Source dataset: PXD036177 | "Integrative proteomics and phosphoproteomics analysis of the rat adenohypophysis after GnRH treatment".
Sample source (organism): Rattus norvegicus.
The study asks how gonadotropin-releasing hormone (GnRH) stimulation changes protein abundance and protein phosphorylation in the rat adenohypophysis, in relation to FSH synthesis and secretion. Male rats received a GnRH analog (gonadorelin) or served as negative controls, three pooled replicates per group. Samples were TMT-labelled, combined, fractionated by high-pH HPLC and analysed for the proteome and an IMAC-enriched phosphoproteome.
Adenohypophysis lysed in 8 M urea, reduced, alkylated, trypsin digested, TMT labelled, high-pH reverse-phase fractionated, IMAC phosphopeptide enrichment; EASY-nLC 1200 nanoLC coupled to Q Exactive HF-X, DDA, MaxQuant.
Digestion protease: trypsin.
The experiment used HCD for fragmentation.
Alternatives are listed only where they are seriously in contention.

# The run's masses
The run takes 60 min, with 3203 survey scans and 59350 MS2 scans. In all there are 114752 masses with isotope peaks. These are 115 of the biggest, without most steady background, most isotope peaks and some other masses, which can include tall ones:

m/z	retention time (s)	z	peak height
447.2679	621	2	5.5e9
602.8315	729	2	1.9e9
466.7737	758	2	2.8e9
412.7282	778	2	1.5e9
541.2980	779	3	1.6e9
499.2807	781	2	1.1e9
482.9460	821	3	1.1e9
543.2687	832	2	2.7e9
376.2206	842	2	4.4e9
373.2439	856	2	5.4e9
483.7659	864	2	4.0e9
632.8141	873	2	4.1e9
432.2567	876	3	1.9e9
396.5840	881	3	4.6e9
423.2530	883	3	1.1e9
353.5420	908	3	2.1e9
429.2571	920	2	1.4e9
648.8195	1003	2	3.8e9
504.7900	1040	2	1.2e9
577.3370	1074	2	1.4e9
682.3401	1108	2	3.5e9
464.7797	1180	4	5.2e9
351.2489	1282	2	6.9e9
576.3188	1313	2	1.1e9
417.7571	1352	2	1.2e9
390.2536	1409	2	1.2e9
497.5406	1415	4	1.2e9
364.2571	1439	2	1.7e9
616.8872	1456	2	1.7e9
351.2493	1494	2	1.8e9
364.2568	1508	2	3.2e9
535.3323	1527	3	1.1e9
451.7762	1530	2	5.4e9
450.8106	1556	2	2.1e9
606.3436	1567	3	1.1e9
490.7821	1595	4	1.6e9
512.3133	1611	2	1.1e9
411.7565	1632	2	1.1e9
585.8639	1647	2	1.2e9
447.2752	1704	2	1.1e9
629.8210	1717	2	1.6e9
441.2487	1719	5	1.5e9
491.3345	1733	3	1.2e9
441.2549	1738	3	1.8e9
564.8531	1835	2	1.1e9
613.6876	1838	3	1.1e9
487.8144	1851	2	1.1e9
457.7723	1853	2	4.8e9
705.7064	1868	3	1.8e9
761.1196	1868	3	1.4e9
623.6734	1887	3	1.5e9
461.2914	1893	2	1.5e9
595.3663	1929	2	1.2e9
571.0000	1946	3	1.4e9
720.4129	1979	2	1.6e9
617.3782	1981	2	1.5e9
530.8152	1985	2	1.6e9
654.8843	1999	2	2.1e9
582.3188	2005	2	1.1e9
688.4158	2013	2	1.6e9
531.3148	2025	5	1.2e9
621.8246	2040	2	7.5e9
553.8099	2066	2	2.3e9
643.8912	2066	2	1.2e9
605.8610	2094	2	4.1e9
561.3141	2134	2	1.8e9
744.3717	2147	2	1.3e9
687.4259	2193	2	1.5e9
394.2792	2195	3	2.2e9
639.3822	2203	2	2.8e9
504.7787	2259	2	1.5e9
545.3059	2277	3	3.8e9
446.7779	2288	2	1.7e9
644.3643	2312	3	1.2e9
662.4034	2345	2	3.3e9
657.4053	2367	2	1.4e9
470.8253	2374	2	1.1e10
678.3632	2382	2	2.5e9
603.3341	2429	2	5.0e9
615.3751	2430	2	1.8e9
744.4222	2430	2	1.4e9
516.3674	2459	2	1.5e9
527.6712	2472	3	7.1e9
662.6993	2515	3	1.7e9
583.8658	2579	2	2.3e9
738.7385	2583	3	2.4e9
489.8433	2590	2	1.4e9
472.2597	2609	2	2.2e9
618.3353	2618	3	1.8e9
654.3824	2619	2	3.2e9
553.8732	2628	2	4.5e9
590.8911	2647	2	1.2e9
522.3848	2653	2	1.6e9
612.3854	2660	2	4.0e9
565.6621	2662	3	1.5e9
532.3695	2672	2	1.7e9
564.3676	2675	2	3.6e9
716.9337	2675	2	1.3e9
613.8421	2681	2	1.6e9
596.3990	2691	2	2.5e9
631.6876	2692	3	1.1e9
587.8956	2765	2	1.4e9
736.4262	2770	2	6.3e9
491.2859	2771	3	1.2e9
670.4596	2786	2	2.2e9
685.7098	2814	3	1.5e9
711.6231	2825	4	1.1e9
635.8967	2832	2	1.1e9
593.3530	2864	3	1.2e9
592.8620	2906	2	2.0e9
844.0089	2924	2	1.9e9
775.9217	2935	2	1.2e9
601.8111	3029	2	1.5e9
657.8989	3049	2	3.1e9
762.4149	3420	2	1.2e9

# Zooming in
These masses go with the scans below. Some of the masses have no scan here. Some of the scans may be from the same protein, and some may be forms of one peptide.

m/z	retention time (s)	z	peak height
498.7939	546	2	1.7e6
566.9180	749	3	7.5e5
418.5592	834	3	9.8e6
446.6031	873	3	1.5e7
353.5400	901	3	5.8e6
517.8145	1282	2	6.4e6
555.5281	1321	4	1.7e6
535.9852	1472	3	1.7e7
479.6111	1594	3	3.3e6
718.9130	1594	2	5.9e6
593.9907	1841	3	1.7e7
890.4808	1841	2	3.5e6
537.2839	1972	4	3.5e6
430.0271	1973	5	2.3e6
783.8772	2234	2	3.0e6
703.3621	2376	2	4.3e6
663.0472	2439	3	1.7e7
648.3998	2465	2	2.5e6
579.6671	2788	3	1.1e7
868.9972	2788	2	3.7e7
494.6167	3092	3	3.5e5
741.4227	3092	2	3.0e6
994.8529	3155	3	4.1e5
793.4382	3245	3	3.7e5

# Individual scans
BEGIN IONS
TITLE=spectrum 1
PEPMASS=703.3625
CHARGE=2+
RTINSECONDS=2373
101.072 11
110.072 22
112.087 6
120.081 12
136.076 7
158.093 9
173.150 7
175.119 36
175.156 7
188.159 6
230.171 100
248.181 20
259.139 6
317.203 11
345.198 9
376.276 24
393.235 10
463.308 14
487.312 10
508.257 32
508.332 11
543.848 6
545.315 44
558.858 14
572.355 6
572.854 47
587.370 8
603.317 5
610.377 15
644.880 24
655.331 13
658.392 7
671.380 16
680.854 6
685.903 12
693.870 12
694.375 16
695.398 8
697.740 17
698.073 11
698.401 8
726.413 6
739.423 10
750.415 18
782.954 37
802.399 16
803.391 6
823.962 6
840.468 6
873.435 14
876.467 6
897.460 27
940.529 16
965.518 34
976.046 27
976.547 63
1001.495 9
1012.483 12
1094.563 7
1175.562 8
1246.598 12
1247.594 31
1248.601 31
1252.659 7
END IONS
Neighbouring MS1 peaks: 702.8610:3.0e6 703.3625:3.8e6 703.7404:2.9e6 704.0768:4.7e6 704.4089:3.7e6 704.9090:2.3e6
Shortlist: no reliable match
A peptide near this m/z would explain some peaks: (+229.16)-SLDIK(+229.16)EPEEFSK(+229.16) (3+), giving y1+ 376.276 | y2+ 463.308 | b3+ 545.315 | y3+ 610.377 | y4+ 739.423 | y6+ 965.518 | y7+ 1094.563

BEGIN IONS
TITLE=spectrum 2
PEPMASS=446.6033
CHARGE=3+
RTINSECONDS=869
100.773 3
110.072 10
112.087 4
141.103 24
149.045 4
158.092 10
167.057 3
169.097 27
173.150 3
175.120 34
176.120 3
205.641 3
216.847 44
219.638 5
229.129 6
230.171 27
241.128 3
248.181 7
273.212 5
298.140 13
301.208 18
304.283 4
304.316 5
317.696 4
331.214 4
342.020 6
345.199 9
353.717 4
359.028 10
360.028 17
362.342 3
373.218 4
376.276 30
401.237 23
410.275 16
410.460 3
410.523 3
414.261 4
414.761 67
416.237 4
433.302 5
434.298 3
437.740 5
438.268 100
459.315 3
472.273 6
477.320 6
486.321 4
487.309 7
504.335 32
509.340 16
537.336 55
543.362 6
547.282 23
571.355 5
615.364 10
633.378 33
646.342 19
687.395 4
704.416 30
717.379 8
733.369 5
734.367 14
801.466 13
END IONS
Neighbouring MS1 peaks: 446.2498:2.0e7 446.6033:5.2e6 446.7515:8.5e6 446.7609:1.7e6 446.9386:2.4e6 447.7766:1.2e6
Shortlist: {"(+229.16)-AHVPAEQK(+229.16)": "99%"}
Protein: Sulfite oxidase, mitochondrial (Suox, Q07116)
Assigned peaks: y1+ +K(+229.16) 376.276 | y2+ +Q 504.335 | y3+ +E 633.378 | y4+ +A 704.416 | y5+ +P 801.466 | y5++ 401.237 | b1+ +(+229.16)-A 301.208 | b2+ +H 438.268 | b2++ 219.638 | b3+ +V 537.336 | b4++ +P 317.696 | y2-H2O+ 486.321 | y2-NH3+ 487.309 | y3-H2O+ 615.364 | y4-NH3+ 687.395 | a1+ 273.212 | a2+ 410.275 | a3+ 509.340 | internal PA-CO 141.103 | internal PA 169.097 | internal PAE 298.140 | imm(H) 110.072 | intact tag 230.171

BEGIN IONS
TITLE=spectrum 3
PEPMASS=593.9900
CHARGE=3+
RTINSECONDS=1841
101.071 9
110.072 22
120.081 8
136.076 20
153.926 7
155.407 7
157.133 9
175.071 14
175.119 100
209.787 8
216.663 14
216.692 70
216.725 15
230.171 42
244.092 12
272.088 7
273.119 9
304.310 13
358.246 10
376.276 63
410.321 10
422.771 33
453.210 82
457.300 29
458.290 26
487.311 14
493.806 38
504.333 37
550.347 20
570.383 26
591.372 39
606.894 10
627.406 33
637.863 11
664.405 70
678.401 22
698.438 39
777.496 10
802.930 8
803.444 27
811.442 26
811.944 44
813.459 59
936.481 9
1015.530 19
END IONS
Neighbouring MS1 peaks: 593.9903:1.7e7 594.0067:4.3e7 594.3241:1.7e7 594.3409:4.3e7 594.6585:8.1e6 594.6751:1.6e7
Shortlist: {"(+229.16)-LNLGADSDSSSQK(+229.16)": "99%"}
Protein: Serine/threonine-protein kinase N1 (Pkn1, Q63433)
Assigned peaks: y1+ +K(+229.16) 376.276 | y2+ +Q 504.333 | y3+ +S 591.372 | y4+ +S 678.401 | b2+ +(+229.16)-LN 457.300 | b3+ +L 570.383 | b4+ +G 627.406 | b5+ +A 698.438 | b6+ +D 813.459 | b8+ +SD 1015.530 | y2-NH3+ 487.311 | internal GAD 244.092 | imm(Q) 101.071 | intact tag 230.171

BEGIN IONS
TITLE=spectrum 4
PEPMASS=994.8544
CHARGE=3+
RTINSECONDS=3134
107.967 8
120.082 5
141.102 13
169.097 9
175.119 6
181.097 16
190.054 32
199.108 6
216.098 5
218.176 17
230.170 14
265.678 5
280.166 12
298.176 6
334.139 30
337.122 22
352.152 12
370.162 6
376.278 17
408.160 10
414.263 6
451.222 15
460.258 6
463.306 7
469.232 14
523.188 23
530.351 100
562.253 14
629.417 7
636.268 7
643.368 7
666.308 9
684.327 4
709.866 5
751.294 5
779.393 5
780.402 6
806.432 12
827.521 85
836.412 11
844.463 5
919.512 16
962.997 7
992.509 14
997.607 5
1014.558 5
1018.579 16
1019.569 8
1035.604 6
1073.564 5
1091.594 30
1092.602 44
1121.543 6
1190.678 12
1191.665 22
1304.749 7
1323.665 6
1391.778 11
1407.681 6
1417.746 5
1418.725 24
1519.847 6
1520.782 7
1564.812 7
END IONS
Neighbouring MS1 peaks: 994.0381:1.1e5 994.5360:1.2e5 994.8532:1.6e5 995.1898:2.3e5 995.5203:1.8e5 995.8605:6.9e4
Shortlist: {"(+42.01)-M(+15.99)FADLDYDIEEDK(+229.16)LGIPTVPGK(+229.16)": "99%"}
Protein: PRKCA-binding protein (Pick1, Q9EP80)
Assigned peaks: y1+ +K(+229.16) 376.278 | y3+ +PG 530.351 | y3++ 265.678 | y4+ +V 629.417 | y6+ +PT 827.521 | y6++ 414.263 | b1+ +(+42.01)-M(+15.99) 190.054 | b2+ +F 337.122 | b3+ +A 408.160 | b4+ +D 523.188 | b5+ +L 636.268 | b6+ +D 751.294 | internal PTV-H2O 280.166 | internal PTV 298.176 | internal FAD 334.139 | imm(F) 120.082 | intact tag 230.170

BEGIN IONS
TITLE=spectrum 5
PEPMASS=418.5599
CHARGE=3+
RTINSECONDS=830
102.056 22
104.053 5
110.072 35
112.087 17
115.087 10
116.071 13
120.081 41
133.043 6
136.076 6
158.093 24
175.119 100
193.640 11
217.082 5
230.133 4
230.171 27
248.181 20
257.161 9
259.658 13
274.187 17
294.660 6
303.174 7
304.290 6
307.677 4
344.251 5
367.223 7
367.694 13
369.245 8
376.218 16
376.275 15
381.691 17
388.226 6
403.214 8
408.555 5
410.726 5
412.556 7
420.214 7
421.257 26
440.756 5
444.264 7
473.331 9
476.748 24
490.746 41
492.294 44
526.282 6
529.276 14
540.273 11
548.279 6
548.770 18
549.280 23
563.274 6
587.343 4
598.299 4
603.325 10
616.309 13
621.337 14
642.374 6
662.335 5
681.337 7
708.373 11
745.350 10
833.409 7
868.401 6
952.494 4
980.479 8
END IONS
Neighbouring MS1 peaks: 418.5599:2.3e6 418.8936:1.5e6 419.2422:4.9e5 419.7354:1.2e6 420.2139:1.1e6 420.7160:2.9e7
Shortlist: {"(+229.16)-RC(+57.02)SEAFVR": "99%"}
Protein: Carnitine O-palmitoyltransferase 2, mitochondrial (Cpt2, P18886)
Assigned peaks: y1+ +R 175.119 | y2+ +V 274.187 | y3+ +F 421.257 | y4+ +A 492.294 | y5+ +E 621.337 | y6+ +S 708.373 | y7+ +C(+57.02) 868.401 | b1++ +(+229.16)-R 193.640 | b4++ +C(+57.02)SE 381.691 | b5+ +A 833.409 | b6+ +F 980.479 | b6++ 490.746 | b7++ +V 540.273 | y1-NH3+ 158.093 | y2-NH3+ 257.161 | y5-H2O+ 603.325 | b2-NH3+ 529.276 | b3-NH3+ 616.309 | b4-NH3+ 745.350 | a6+ 952.494 | p-H2O+++ 412.556 | internal SE 217.082 | imm(E) 102.056 | imm(R-NH3) 112.087 | imm(F) 120.081 | imm(C(cam)) 133.043 | intact tag 230.171

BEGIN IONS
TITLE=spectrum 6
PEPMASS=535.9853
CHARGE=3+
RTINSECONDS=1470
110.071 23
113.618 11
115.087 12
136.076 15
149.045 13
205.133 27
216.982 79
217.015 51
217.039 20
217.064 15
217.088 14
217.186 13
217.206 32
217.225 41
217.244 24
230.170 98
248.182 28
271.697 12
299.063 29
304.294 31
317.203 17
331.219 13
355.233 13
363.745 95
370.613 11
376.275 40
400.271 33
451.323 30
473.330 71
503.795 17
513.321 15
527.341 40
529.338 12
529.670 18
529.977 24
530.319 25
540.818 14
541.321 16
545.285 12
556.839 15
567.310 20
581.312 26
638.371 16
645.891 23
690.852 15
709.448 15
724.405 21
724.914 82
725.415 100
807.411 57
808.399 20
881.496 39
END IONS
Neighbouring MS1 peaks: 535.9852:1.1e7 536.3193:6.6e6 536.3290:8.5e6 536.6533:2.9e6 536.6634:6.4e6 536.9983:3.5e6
Shortlist: {"(+229.16)-TYSPELGRPK(+229.16)": "99%"}
Protein: Spermatogenesis-defective protein 39 homolog (Vipas39, Q5PQN6)
Assigned peaks: y1+ +K(+229.16) 376.275 | y2+ +P 473.330 | y5++ +LGR 400.271 | y7++ +PE 513.321 | y8++ +S 556.839 | y9++ +Y 638.371 | b1+ +(+229.16)-T 331.219 | b3+ +YS 581.312 | b5+ +PE 807.411 | b8++ +LGR 567.310 | p-H2O+++ 529.977 | imm(Y) 136.076 | intact tag 230.170

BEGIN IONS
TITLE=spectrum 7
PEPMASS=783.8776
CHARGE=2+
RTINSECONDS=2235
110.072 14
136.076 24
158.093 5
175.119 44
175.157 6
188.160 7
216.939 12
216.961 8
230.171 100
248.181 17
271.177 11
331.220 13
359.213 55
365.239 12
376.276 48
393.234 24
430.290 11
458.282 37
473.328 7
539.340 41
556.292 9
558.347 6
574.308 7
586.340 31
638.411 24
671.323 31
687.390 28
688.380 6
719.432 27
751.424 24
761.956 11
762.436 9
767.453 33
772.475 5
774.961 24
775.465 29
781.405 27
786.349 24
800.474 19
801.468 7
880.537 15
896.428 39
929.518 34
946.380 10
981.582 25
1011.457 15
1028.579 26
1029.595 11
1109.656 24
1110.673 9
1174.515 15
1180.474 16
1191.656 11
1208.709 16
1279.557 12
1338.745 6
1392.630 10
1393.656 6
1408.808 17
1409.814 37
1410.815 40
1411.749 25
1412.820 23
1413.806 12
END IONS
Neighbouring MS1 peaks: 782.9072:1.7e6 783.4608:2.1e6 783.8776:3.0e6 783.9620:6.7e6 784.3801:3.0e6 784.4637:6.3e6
Shortlist: {"(+229.16)-YYN(+0.98)DC(+57.02)YAVLR": "99%"}
Protein: PRKCA-binding protein (Pick1, Q9EP80)
Assigned peaks: y1+ +R 175.119 | y6+ 781.405 | y7+ +D 896.428 | y8+ +N(+0.98) 1011.457 | y9+ +Y 1174.515 | b1+ +(+229.16)-Y 393.234 | b2+ +Y 556.292 | b3+ +N(+0.98) 671.323 | b4+ +D 786.349 | b5+ +C(+57.02) 946.380 | b7+ +YA 1180.474 | b8+ +V 1279.557 | b9+ +L 1392.630 | y1-NH3+ 158.093 | y2-NH3+ 271.177 | a1+ 365.239 | imm(Y) 136.076 | intact tag 230.171

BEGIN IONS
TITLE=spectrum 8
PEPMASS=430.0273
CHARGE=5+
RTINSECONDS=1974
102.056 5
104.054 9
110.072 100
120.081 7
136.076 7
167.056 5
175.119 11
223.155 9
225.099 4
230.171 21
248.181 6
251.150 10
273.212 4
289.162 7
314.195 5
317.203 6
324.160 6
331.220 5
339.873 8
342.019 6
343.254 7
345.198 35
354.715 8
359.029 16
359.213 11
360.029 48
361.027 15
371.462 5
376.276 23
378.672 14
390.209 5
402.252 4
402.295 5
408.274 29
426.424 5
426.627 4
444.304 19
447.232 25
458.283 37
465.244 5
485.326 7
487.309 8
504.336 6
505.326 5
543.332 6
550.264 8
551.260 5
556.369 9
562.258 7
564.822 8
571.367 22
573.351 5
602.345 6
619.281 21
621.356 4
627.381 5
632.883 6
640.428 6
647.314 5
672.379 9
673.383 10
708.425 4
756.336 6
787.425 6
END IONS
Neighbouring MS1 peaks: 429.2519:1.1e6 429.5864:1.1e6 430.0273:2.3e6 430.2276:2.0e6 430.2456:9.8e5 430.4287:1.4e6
Shortlist: {"(+229.16)-DLIHLSHTMLHGDGTNR": "99%"}
Protein: Carnitine O-palmitoyltransferase 2, mitochondrial (Cpt2, P18886)
Assigned peaks: y1+ +R 175.119 | y2+ +N 289.162 | y3+ +T 390.209 | y4+ +G 447.232 | y5+ +D 562.258 | y6+ +G 619.281 | y7+ +H 756.336 | y7++ 378.672 | y10++ +TML 551.260 | b1+ +(+229.16)-D 345.198 | b2+ +L 458.283 | b3+ +I 571.367 | b4+ +H 708.425 | b4++ 354.715 | b5-H2O++ 402.252 | b8-H2O++ 564.822 | a1+ 317.203 | p-H2O^5 426.424 | internal IH-CO 223.155 | internal SH 225.099 | internal IH 251.150 | imm(M) 104.054 | imm(H) 110.072 | intact tag 230.171 | p-H2O^5 iso1 426.627

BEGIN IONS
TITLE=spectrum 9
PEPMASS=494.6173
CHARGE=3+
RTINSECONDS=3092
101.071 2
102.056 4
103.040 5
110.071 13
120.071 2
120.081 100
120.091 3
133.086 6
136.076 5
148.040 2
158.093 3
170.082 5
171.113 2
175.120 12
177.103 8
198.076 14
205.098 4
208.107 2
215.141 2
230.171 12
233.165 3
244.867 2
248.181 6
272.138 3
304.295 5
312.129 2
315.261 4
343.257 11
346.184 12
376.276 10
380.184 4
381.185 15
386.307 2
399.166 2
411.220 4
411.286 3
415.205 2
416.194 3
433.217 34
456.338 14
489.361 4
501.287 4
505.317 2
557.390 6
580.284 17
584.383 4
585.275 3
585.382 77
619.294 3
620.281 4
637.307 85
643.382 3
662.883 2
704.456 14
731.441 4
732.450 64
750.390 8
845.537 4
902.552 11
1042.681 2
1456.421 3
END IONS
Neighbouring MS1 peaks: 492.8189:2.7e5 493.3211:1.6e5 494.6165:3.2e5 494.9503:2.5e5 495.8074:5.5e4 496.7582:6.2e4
Shortlist: {"(+229.16)-LLEFIGFSGNR": "99%"}
Protein: Tetratricopeptide repeat protein 39B (Ttc39b, D3ZC96)
Assigned peaks: y1+ +R 175.120 | y3+ +GN 346.184 | y4+ +S 433.217 | y5+ +F 580.284 | y6+ +G 637.307 | y7+ +I 750.390 | b1+ +(+229.16)-L 343.257 | b2+ +L 456.338 | b3+ +E 585.382 | b4+ +F 732.450 | b5+ +I 845.537 | b6+ +G 902.552 | y1-NH3+ 158.093 | y2-NH3+ 272.138 | y4-H2O+ 415.205 | y4-NH3+ 416.194 | y4-H2O++ 208.107 | y6-H2O+ 619.294 | y6-NH3+ 620.281 | a1+ 315.261 | a3+ 557.390 | a4+ 704.456 | internal IG 171.113 | internal GF-CO 177.103 | internal GF 205.098 | imm(E) 102.056 | imm(F) 120.081 | intact tag 230.171

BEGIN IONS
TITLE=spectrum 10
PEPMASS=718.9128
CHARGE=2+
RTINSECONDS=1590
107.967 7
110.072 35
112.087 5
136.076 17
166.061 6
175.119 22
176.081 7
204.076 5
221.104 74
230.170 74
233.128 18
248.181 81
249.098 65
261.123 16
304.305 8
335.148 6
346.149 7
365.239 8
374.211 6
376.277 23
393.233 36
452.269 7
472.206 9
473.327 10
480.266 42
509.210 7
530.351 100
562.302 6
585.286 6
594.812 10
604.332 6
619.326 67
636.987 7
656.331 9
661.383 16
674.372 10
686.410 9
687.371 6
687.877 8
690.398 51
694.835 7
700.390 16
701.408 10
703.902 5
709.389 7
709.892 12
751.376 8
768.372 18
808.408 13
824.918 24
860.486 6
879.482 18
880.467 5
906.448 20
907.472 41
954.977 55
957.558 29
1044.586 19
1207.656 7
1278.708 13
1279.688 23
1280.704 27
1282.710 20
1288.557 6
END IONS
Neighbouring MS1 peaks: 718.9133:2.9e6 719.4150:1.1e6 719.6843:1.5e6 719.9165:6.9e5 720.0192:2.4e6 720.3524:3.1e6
Shortlist: {"(+229.16)-YSPSSGVPGK(+229.16)": "99%"}
Protein: Tetratricopeptide repeat protein 39B (Ttc39b, D3ZC96)
Assigned peaks: y1+ +K(+229.16) 376.277 | y3+ +PG 530.351 | y8+ 957.558 | y9+ +S 1044.586 | b1+ +(+229.16)-Y 393.233 | b2+ +S 480.266 | b5+ +PSS 751.376 | b6+ +G 808.408 | b7+ +V 907.472 | a1+ 365.239 | a2+ 452.269 | a7+ 879.482 | imm(Y) 136.076 | intact tag 230.170

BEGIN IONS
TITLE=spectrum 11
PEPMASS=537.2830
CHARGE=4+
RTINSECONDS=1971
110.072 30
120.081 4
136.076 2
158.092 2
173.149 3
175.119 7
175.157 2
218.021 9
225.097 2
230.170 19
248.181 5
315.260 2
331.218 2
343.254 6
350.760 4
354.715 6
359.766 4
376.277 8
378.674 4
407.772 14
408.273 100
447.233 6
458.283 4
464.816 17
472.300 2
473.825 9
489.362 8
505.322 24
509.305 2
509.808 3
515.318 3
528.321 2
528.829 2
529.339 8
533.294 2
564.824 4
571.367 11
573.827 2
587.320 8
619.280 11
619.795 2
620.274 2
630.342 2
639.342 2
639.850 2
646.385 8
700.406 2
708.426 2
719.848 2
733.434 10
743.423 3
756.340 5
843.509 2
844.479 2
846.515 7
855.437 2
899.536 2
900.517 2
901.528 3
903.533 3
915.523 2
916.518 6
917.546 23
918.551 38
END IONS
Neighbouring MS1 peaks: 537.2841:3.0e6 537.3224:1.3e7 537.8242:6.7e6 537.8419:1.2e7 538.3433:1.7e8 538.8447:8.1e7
The same neutral mass as scan 8, in a different charge state and at about the same time. The peaks in common include scan 8's b3+, b4+, b4++, y1+, y4+, y6+, y7+ and y7++.
Shortlist: {"(+229.16)-DLIHLSHTMLHGDGTNR": "98%"}
Protein: Carnitine O-palmitoyltransferase 2, mitochondrial (Cpt2, P18886)
Assigned peaks: y1+ +R 175.119 | y4+ +GTN 447.233 | y6+ +GD 619.280 | y7+ +H 756.340 | y7++ 378.674 | y11++ 619.795 | y13++ +LS 719.848 | b2+ +(+229.16)-DL 458.283 | b3+ +I 571.367 | b4+ +H 708.426 | b4++ 354.715 | b8++ 573.827 | b9++ +M 639.342 | y1-NH3+ 158.092 | b8-H2O++ 564.824 | b9-H2O++ 630.342 | imm(H) 110.072 | intact tag 230.170 | b9++ iso1 639.850

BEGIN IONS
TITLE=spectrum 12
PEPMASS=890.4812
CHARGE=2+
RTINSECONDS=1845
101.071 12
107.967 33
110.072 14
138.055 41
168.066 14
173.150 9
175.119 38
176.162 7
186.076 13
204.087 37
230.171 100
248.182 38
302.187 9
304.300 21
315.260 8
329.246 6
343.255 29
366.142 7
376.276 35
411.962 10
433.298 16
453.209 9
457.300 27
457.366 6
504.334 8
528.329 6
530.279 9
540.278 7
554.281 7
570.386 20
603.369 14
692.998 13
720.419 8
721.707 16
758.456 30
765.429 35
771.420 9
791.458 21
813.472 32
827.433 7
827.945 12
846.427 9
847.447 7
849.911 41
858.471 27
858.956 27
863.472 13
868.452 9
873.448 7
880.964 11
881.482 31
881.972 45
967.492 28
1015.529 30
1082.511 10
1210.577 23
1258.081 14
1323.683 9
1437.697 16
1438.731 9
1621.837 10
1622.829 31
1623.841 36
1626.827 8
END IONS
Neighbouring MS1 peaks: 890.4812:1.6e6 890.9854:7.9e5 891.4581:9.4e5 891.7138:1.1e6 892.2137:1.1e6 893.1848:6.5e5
Same neutral mass as scan 3, in a different charge state and at about the same time. The peaks in common include scan 3's b2+, b3+, b6+, b8+, y1+ and y2+.
Shortlist: {"(+229.16)-LNLGADSDSSSQK(+229.16)": "99%"}
Protein: Serine/threonine-protein kinase N1 (Pkn1, Q63433)
Assigned peaks: y1+ +K(+229.16) 376.276 | y2+ +Q 504.334 | y5+ +SSS 765.429 | y7+ +SD 967.492 | y8+ +D 1082.511 | y10+ +GA 1210.577 | y11+ +L 1323.683 | y12+ +N 1437.697 | b1+ +(+229.16)-L 343.255 | b2+ +N 457.300 | b3+ +L 570.386 | b6+ +GAD 813.472 | b8+ +SD 1015.529 | a1+ 315.260 | p-H2O++ 881.482 | p-NH3++ 881.972 | imm(Q) 101.071 | intact tag 230.171

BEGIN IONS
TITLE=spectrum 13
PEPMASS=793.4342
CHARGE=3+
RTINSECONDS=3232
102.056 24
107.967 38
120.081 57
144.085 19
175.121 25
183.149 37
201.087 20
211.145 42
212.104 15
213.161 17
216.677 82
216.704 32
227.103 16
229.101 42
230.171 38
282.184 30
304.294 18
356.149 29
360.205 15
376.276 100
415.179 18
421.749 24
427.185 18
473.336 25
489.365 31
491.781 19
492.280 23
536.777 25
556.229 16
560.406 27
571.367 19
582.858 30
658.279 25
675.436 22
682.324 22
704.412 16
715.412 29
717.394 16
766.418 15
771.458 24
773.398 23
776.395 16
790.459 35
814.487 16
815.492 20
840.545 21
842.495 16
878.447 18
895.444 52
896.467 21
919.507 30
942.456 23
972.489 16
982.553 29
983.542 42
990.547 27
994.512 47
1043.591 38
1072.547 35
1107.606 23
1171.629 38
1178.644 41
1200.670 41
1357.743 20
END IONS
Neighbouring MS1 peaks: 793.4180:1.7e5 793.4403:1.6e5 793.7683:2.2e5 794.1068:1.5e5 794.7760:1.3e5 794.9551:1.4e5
Shortlist: {"(+229.16)-EM(+15.99)IFEVLAPLAEN(+0.98)DAIK(+229.16)": "99%"}
Protein: Rap1 GTPase-GDP dissociation stimulator 1 (Rap1gds1, A0A0G2K1D2)
Assigned peaks: y1+ +K(+229.16) 376.276 | y2+ +I 489.365 | y3+ +A 560.406 | y4+ +D 675.436 | y5+ +N(+0.98) 790.459 | y6+ +E 919.507 | y7+ +A 990.547 | y9+ +PL 1200.670 | b4+ 766.418 | b5+ +E 895.444 | b6+ +V 994.512 | b7+ +L 1107.606 | b8+ +A 1178.644 | internal LAP 282.184 | imm(E) 102.056 | imm(F) 120.081 | intact tag 230.171

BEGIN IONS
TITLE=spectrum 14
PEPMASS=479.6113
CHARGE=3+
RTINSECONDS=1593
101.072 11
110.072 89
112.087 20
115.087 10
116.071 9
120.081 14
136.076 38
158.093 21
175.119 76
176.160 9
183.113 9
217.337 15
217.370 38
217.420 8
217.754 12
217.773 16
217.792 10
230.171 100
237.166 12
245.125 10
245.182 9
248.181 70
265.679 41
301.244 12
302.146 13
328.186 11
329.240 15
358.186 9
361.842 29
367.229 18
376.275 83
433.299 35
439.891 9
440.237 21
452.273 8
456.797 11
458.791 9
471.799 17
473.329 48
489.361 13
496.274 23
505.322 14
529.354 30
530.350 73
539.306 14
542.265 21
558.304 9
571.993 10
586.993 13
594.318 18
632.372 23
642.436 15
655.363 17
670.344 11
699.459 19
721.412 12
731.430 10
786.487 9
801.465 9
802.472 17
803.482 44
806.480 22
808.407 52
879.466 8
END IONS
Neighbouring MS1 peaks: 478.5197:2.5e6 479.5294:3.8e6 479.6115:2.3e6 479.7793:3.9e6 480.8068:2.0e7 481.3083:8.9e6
Same neutral mass as scan 10, in a different charge state and at about the same time. The peaks in common include that scan's b6+, y1+ and y3+.
Shortlist: {"(+229.16)-YSPSSGVPGK(+229.16)": "90%"}
Protein: Tetratricopeptide repeat protein 39B (Ttc39b, D3ZC96)
Assigned peaks: y1+ +K(+229.16) 376.275 | y2+ +G 433.299 | y3+ +P 530.350 | y3++ 265.679 | b6+ 808.407 | a2+ 452.273 | imm(Y) 136.076 | intact tag 230.171

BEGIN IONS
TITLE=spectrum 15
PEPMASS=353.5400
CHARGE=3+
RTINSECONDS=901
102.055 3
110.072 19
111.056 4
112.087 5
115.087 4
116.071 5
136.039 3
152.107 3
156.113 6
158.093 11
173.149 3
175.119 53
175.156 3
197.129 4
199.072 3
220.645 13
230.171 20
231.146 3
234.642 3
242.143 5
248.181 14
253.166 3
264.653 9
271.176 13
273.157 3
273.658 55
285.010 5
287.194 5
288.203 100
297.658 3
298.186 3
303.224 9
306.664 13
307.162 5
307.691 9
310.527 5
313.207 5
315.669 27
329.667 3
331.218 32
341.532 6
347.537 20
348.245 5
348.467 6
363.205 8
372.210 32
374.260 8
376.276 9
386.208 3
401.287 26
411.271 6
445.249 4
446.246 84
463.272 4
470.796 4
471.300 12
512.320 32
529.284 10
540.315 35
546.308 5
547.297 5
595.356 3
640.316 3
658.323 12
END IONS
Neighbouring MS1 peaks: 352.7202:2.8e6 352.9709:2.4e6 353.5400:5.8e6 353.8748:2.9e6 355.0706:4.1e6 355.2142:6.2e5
Shortlist: {"(+229.16)-DEPSLLR": "30%", "other": "70%"}
Protein: non-specific serine/threonine protein kinase (Mast3, A0A8I6A5R8), if the peptide is right
Assigned peaks: y1+ +R 175.119 | y2+ +L 288.203 | y3+ +L 401.287 | b4+ 658.323 | y1-NH3+ 158.093 | y2-NH3+ 271.176 | y4-NH3+ 471.300 | b4-H2O+ 640.316 | a2+ 446.246 | p-H2O+++ 347.537 | imm(E) 102.055 | imm(R-NH3) 112.087 | intact tag 230.171

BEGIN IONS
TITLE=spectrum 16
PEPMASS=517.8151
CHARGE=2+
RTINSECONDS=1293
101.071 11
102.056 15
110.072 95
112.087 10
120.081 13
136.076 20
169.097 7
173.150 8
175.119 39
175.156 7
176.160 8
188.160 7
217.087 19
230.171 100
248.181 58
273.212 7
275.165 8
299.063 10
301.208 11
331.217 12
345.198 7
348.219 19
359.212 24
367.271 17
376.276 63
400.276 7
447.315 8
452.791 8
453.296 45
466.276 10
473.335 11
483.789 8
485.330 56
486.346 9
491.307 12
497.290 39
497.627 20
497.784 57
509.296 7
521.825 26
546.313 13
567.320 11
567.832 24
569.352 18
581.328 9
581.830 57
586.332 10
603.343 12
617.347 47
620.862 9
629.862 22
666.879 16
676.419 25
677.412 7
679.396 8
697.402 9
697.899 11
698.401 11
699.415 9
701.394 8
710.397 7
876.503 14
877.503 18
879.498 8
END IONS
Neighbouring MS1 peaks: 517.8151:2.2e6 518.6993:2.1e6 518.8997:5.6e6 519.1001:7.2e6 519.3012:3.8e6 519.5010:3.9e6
Shortlist: unidentified

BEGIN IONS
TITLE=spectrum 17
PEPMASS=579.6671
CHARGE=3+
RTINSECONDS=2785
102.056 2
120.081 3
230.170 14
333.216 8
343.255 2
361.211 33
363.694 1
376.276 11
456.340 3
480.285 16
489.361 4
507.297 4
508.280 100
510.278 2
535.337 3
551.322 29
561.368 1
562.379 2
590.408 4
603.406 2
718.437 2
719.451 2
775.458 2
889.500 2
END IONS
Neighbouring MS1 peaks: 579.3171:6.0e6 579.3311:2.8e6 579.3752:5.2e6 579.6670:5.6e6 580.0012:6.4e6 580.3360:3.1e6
Shortlist: {"(+229.16)-LIFDGNEETLK(+229.16)": "99%"}
Protein: Carnitine O-palmitoyltransferase 2, mitochondrial (Cpt2, P18886)
Assigned peaks: y1+ +K(+229.16) 376.276 | y2+ +L 489.361 | y3+ +T 590.408 | y4+ +E 719.451 | y7++ +GNE 510.278 | b1+ +(+229.16)-L 343.255 | b2+ +I 456.340 | b3+ +F 603.406 | b4+ +D 718.437 | b5+ +G 775.458 | b6+ +N 889.500 | imm(E) 102.056 | imm(F) 120.081 | intact tag 230.170

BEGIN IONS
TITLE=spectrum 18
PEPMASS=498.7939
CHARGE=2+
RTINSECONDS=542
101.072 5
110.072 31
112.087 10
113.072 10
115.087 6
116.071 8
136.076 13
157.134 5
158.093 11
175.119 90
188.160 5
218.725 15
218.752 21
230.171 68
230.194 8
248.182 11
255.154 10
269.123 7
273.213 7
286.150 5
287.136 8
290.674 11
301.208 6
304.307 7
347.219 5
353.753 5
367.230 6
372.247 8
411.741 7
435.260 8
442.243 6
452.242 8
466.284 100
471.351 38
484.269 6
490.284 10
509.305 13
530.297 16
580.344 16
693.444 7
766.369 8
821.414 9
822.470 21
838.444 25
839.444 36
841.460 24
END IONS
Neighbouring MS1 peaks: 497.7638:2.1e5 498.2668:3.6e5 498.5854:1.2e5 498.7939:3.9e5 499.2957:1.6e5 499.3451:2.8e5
Shortlist: unassigned

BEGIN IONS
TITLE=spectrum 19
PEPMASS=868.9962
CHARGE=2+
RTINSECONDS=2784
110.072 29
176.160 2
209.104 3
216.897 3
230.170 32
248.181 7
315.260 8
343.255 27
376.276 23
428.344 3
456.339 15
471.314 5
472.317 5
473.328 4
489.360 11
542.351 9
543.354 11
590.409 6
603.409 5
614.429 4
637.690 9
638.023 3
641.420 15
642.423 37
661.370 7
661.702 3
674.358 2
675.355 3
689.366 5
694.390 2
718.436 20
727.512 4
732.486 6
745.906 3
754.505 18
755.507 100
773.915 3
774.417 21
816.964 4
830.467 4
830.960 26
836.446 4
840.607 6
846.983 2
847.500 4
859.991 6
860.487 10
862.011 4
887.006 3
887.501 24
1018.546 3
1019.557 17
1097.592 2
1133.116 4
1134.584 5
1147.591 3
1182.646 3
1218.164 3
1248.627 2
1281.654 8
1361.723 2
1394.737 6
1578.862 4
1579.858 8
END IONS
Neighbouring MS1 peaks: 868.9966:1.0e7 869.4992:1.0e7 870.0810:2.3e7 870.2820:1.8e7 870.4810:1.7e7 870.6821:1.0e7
The same neutral mass as scan 17, in a different charge state and at about the same time. The peaks in common include scan 17's b1+, b2+, b3+, b4+, y1+, y2+ and y3+.
Shortlist: {"(+229.16)-LIFDGNEETLK(+229.16)": "99%"}
Protein: Carnitine O-palmitoyltransferase 2, mitochondrial (Cpt2, P18886)
Assigned peaks: y1+ +K(+229.16) 376.276 | y2+ +L 489.360 | y3+ +T 590.409 | y7+ 1019.557 | y8+ +D 1134.584 | y9+ +F 1281.654 | y10+ +I 1394.737 | b1+ +(+229.16)-L 343.255 | b2+ +I 456.339 | b3+ +F 603.409 | b4+ +D 718.436 | b7+ +GNE 1018.546 | b8+ +E 1147.591 | b9+ +T 1248.627 | b10+ +L 1361.723 | y10-NH3++ 689.366 | a1+ 315.260 | a2+ 428.344 | p-H2O++ 859.991 | p-NH3++ 860.487 | intact tag 230.170

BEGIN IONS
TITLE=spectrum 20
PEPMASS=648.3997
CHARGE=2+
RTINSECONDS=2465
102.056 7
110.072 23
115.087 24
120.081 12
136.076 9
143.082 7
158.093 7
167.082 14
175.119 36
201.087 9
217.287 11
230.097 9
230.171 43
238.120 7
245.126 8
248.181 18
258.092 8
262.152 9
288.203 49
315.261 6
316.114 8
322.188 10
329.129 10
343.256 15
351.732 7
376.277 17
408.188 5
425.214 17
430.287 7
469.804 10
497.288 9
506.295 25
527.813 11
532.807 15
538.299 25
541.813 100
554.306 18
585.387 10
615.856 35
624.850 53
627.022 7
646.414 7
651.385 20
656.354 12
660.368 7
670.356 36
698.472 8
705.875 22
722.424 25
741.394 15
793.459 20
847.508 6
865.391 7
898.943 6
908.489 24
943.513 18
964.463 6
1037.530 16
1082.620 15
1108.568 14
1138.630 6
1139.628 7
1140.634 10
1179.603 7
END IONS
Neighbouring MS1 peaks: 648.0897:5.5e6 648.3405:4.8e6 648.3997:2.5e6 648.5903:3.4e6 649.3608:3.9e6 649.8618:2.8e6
Shortlist: {"(+229.16)-LLEIPPQTR": "90%"}
Protein: Lysophosphatidic acid phosphatase type 6 (Acp6, F6Q1U6)
Assigned peaks: y1+ +R 175.119 | b1+ +(+229.16)-L 343.256 | b3+ +LE 585.387 | b4+ +I 698.472 | y1-NH3+ 158.093 | a1+ 315.261 | imm(E) 102.056 | intact tag 230.171
Probable second peptide in the scan: (+229.16)-ERPAAAVSAPC(+57.02)AAAEDAAILYSR (4+), giving y2+ 262.152 | y3+ 425.214 | y4+ 538.299 | y5+ 651.385 | y6+ 722.424 | y7+ 793.459 | y8+ 908.489 | y9+ 1037.530 | b9+ 1082.620 | y10+ 1108.568 | y11+ 1179.603

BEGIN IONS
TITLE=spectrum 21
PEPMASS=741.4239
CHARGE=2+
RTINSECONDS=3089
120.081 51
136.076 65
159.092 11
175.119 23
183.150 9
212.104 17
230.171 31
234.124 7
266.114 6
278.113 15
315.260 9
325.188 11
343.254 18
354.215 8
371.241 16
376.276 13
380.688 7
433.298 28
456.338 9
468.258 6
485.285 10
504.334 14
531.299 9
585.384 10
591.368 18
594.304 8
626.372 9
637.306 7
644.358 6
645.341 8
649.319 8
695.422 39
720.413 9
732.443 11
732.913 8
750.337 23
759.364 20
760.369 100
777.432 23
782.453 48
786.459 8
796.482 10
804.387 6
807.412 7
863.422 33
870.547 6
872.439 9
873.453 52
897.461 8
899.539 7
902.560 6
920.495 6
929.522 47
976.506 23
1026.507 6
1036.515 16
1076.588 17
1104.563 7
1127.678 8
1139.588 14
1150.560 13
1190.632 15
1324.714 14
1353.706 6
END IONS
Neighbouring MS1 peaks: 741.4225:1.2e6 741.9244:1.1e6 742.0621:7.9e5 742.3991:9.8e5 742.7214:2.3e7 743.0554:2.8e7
The same neutral mass as scan 9, in a different charge state and at about the same time. Shared peaks include scan 9's b1+, b2+, b3+, b4+, b6+, y1+ and y6+.
Shortlist: {"(+229.16)-LLEFIGFSGNR": "99%"}
Protein: Tetratricopeptide repeat protein 39B (Ttc39b, D3ZC96)
Assigned peaks: y1+ +R 175.119 | y6+ 637.306 | y8+ +FI 897.461 | y9+ +E 1026.507 | y10+ +L 1139.588 | b1+ +(+229.16)-L 343.254 | b2+ +L 456.338 | b3+ +E 585.384 | b4+ +F 732.443 | b6+ +IG 902.560 | a1+ 315.260 | p-NH3++ 732.913 | imm(F) 120.081 | intact tag 230.171

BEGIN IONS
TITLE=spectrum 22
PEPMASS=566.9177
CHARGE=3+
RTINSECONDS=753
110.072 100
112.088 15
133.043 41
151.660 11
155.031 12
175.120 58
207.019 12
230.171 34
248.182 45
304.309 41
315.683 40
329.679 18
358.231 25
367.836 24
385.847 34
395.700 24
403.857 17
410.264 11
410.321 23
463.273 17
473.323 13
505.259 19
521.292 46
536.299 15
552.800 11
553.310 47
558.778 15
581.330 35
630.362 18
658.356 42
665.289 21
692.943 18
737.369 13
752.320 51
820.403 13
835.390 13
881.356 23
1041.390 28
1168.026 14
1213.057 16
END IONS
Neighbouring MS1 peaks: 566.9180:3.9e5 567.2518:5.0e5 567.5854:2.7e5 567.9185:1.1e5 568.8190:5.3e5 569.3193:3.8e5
Shortlist: {"(+229.16)-QYHC(+57.02)ESC(+57.02)GIC(+57.02)R": "99%"}
Protein: RING finger and CHY zinc finger domain-containing protein 1 (Rchy1, A6KKB6)
Assigned peaks: y1+ +R 175.120 | y4+ +GIC(+57.02) 505.259 | y5+ +C(+57.02) 665.289 | y6+ +S 752.320 | y7+ +E 881.356 | y8+ +C(+57.02) 1041.390 | b1+ +(+229.16)-Q 358.231 | b2+ +Y 521.292 | b3+ +H 658.356 | b3++ 329.679 | a3+ 630.362 | imm(H) 110.072 | imm(R-NH3) 112.088 | imm(C(cam)) 133.043 | intact tag 230.171

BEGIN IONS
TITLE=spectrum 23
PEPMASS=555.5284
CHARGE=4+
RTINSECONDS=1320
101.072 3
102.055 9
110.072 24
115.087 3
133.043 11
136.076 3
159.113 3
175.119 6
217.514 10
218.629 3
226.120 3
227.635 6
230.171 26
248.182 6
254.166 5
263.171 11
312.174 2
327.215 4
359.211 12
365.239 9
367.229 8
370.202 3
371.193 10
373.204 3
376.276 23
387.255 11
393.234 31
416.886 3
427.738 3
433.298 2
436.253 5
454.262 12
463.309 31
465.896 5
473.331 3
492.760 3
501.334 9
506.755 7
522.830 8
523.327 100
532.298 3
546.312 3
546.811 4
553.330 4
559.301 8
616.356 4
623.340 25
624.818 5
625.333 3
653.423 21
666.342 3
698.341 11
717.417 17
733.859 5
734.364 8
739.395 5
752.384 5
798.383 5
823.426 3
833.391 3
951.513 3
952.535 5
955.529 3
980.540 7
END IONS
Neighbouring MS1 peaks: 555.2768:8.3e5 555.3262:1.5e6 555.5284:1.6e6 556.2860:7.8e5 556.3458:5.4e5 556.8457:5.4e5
Shortlist: {"(+229.16)-HSVGELQHMM(+15.99)AEC(+57.02)SK(+229.16) via the M+1 peak": "80%", "(+229.16)-HSVGELQHM(+15.99)MAEC(+57.02)SK(+229.16) via the M+1 peak": "20%"}
These differ only in where the modification sits.
Protein: Carnitine O-palmitoyltransferase 2, mitochondrial (Cpt2, P18886)
Assigned peaks under the best match: y1+ +K(+229.16) 376.276 | y2+ +S 463.309 | y3+ +C(+57.02) 623.340 | y3++ 312.174 | y4+ +E 752.384 | y5+ +A 823.426 | y12++ 833.391 | b1+ +(+229.16)-H 367.229 | b2+ +S 454.262 | b2++ 227.635 | b3+ +V 553.330 | b5+ +GE 739.395 | b5++ 370.202 | b7+ +LQ 980.540 | b8++ +H 559.301 | b8+++ 373.204 | b9++ +M 624.818 | b9+++ 416.886 | b10++ +M(+15.99) 698.341 | b10+++ 465.896 | b11++ +A 733.859 | b12++ +E 798.383 | b2-H2O+ 436.253 | b2-H2O++ 218.629 | internal ELQ 371.193 | imm(Q) 101.072 | imm(E) 102.055 | imm(H) 110.072 | imm(C(cam)) 133.043 | intact tag 230.171 | b11++ iso1 734.364

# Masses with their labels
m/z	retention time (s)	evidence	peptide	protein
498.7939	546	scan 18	not assigned	-
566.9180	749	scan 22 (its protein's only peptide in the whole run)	(+229.16)-QYHC(+57.02)ESC(+57.02)GIC(+57.02)R	Rchy1 (rests on one peptide)
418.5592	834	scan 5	(+229.16)-RC(+57.02)SEAFVR	Cpt2
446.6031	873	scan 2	(+229.16)-AHVPAEQK(+229.16)	Suox
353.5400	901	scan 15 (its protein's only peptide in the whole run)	(+229.16)-DEPSLLR (only a guess)	Mast3, if the peptide is right (rests on one peptide)
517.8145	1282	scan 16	not assigned	-
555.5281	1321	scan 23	(+229.16)-HSVGELQHMM(+15.99)AEC(+57.02)SK(+229.16) via the M+1 peak (site uncertain)	Cpt2
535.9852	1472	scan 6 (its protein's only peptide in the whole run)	(+229.16)-TYSPELGRPK(+229.16)	Vipas39 (rests on one peptide)
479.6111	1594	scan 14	(+229.16)-YSPSSGVPGK(+229.16)	Ttc39b
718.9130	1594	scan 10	(+229.16)-YSPSSGVPGK(+229.16)	Ttc39b
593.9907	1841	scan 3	(+229.16)-LNLGADSDSSSQK(+229.16)	Pkn1
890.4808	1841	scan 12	(+229.16)-LNLGADSDSSSQK(+229.16)	Pkn1
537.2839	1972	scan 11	(+229.16)-DLIHLSHTMLHGDGTNR	Cpt2
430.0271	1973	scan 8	(+229.16)-DLIHLSHTMLHGDGTNR	Cpt2
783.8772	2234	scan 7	(+229.16)-YYN(+0.98)DC(+57.02)YAVLR	Pick1
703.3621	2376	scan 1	not assigned	-
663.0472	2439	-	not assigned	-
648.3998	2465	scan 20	(+229.16)-LLEIPPQTR	Acp6
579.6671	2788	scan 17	(+229.16)-LIFDGNEETLK(+229.16)	Cpt2
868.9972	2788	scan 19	(+229.16)-LIFDGNEETLK(+229.16)	Cpt2
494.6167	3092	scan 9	(+229.16)-LLEFIGFSGNR	Ttc39b
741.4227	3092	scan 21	(+229.16)-LLEFIGFSGNR	Ttc39b
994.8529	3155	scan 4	(+42.01)-M(+15.99)FADLDYDIEEDK(+229.16)LGIPTVPGK(+229.16)	Pick1
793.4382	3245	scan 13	(+229.16)-EM(+15.99)IFEVLAPLAEN(+0.98)DAIK(+229.16)	Rap1gds1

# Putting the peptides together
- Scans 4 and 7: 2 peptides of PRKCA-binding protein (Pick1, Q9EP80). These scans cover residues 1-22 and 344-353 of its 416 residues.
- Scans 5, 8, 11, 17, 19 and 23: 4 peptides of Carnitine O-palmitoyltransferase 2, mitochondrial (Cpt2, P18886). These scans cover residues 306-316, 334-350, 511-518 and 523-537 of its 658 residues.
- Scans 9, 10, 14 and 21: 2 peptides of Tetratricopeptide repeat protein 39B (Ttc39b, D3ZC96). These scans cover residues 257-267 and 458-467 of its 617 residues.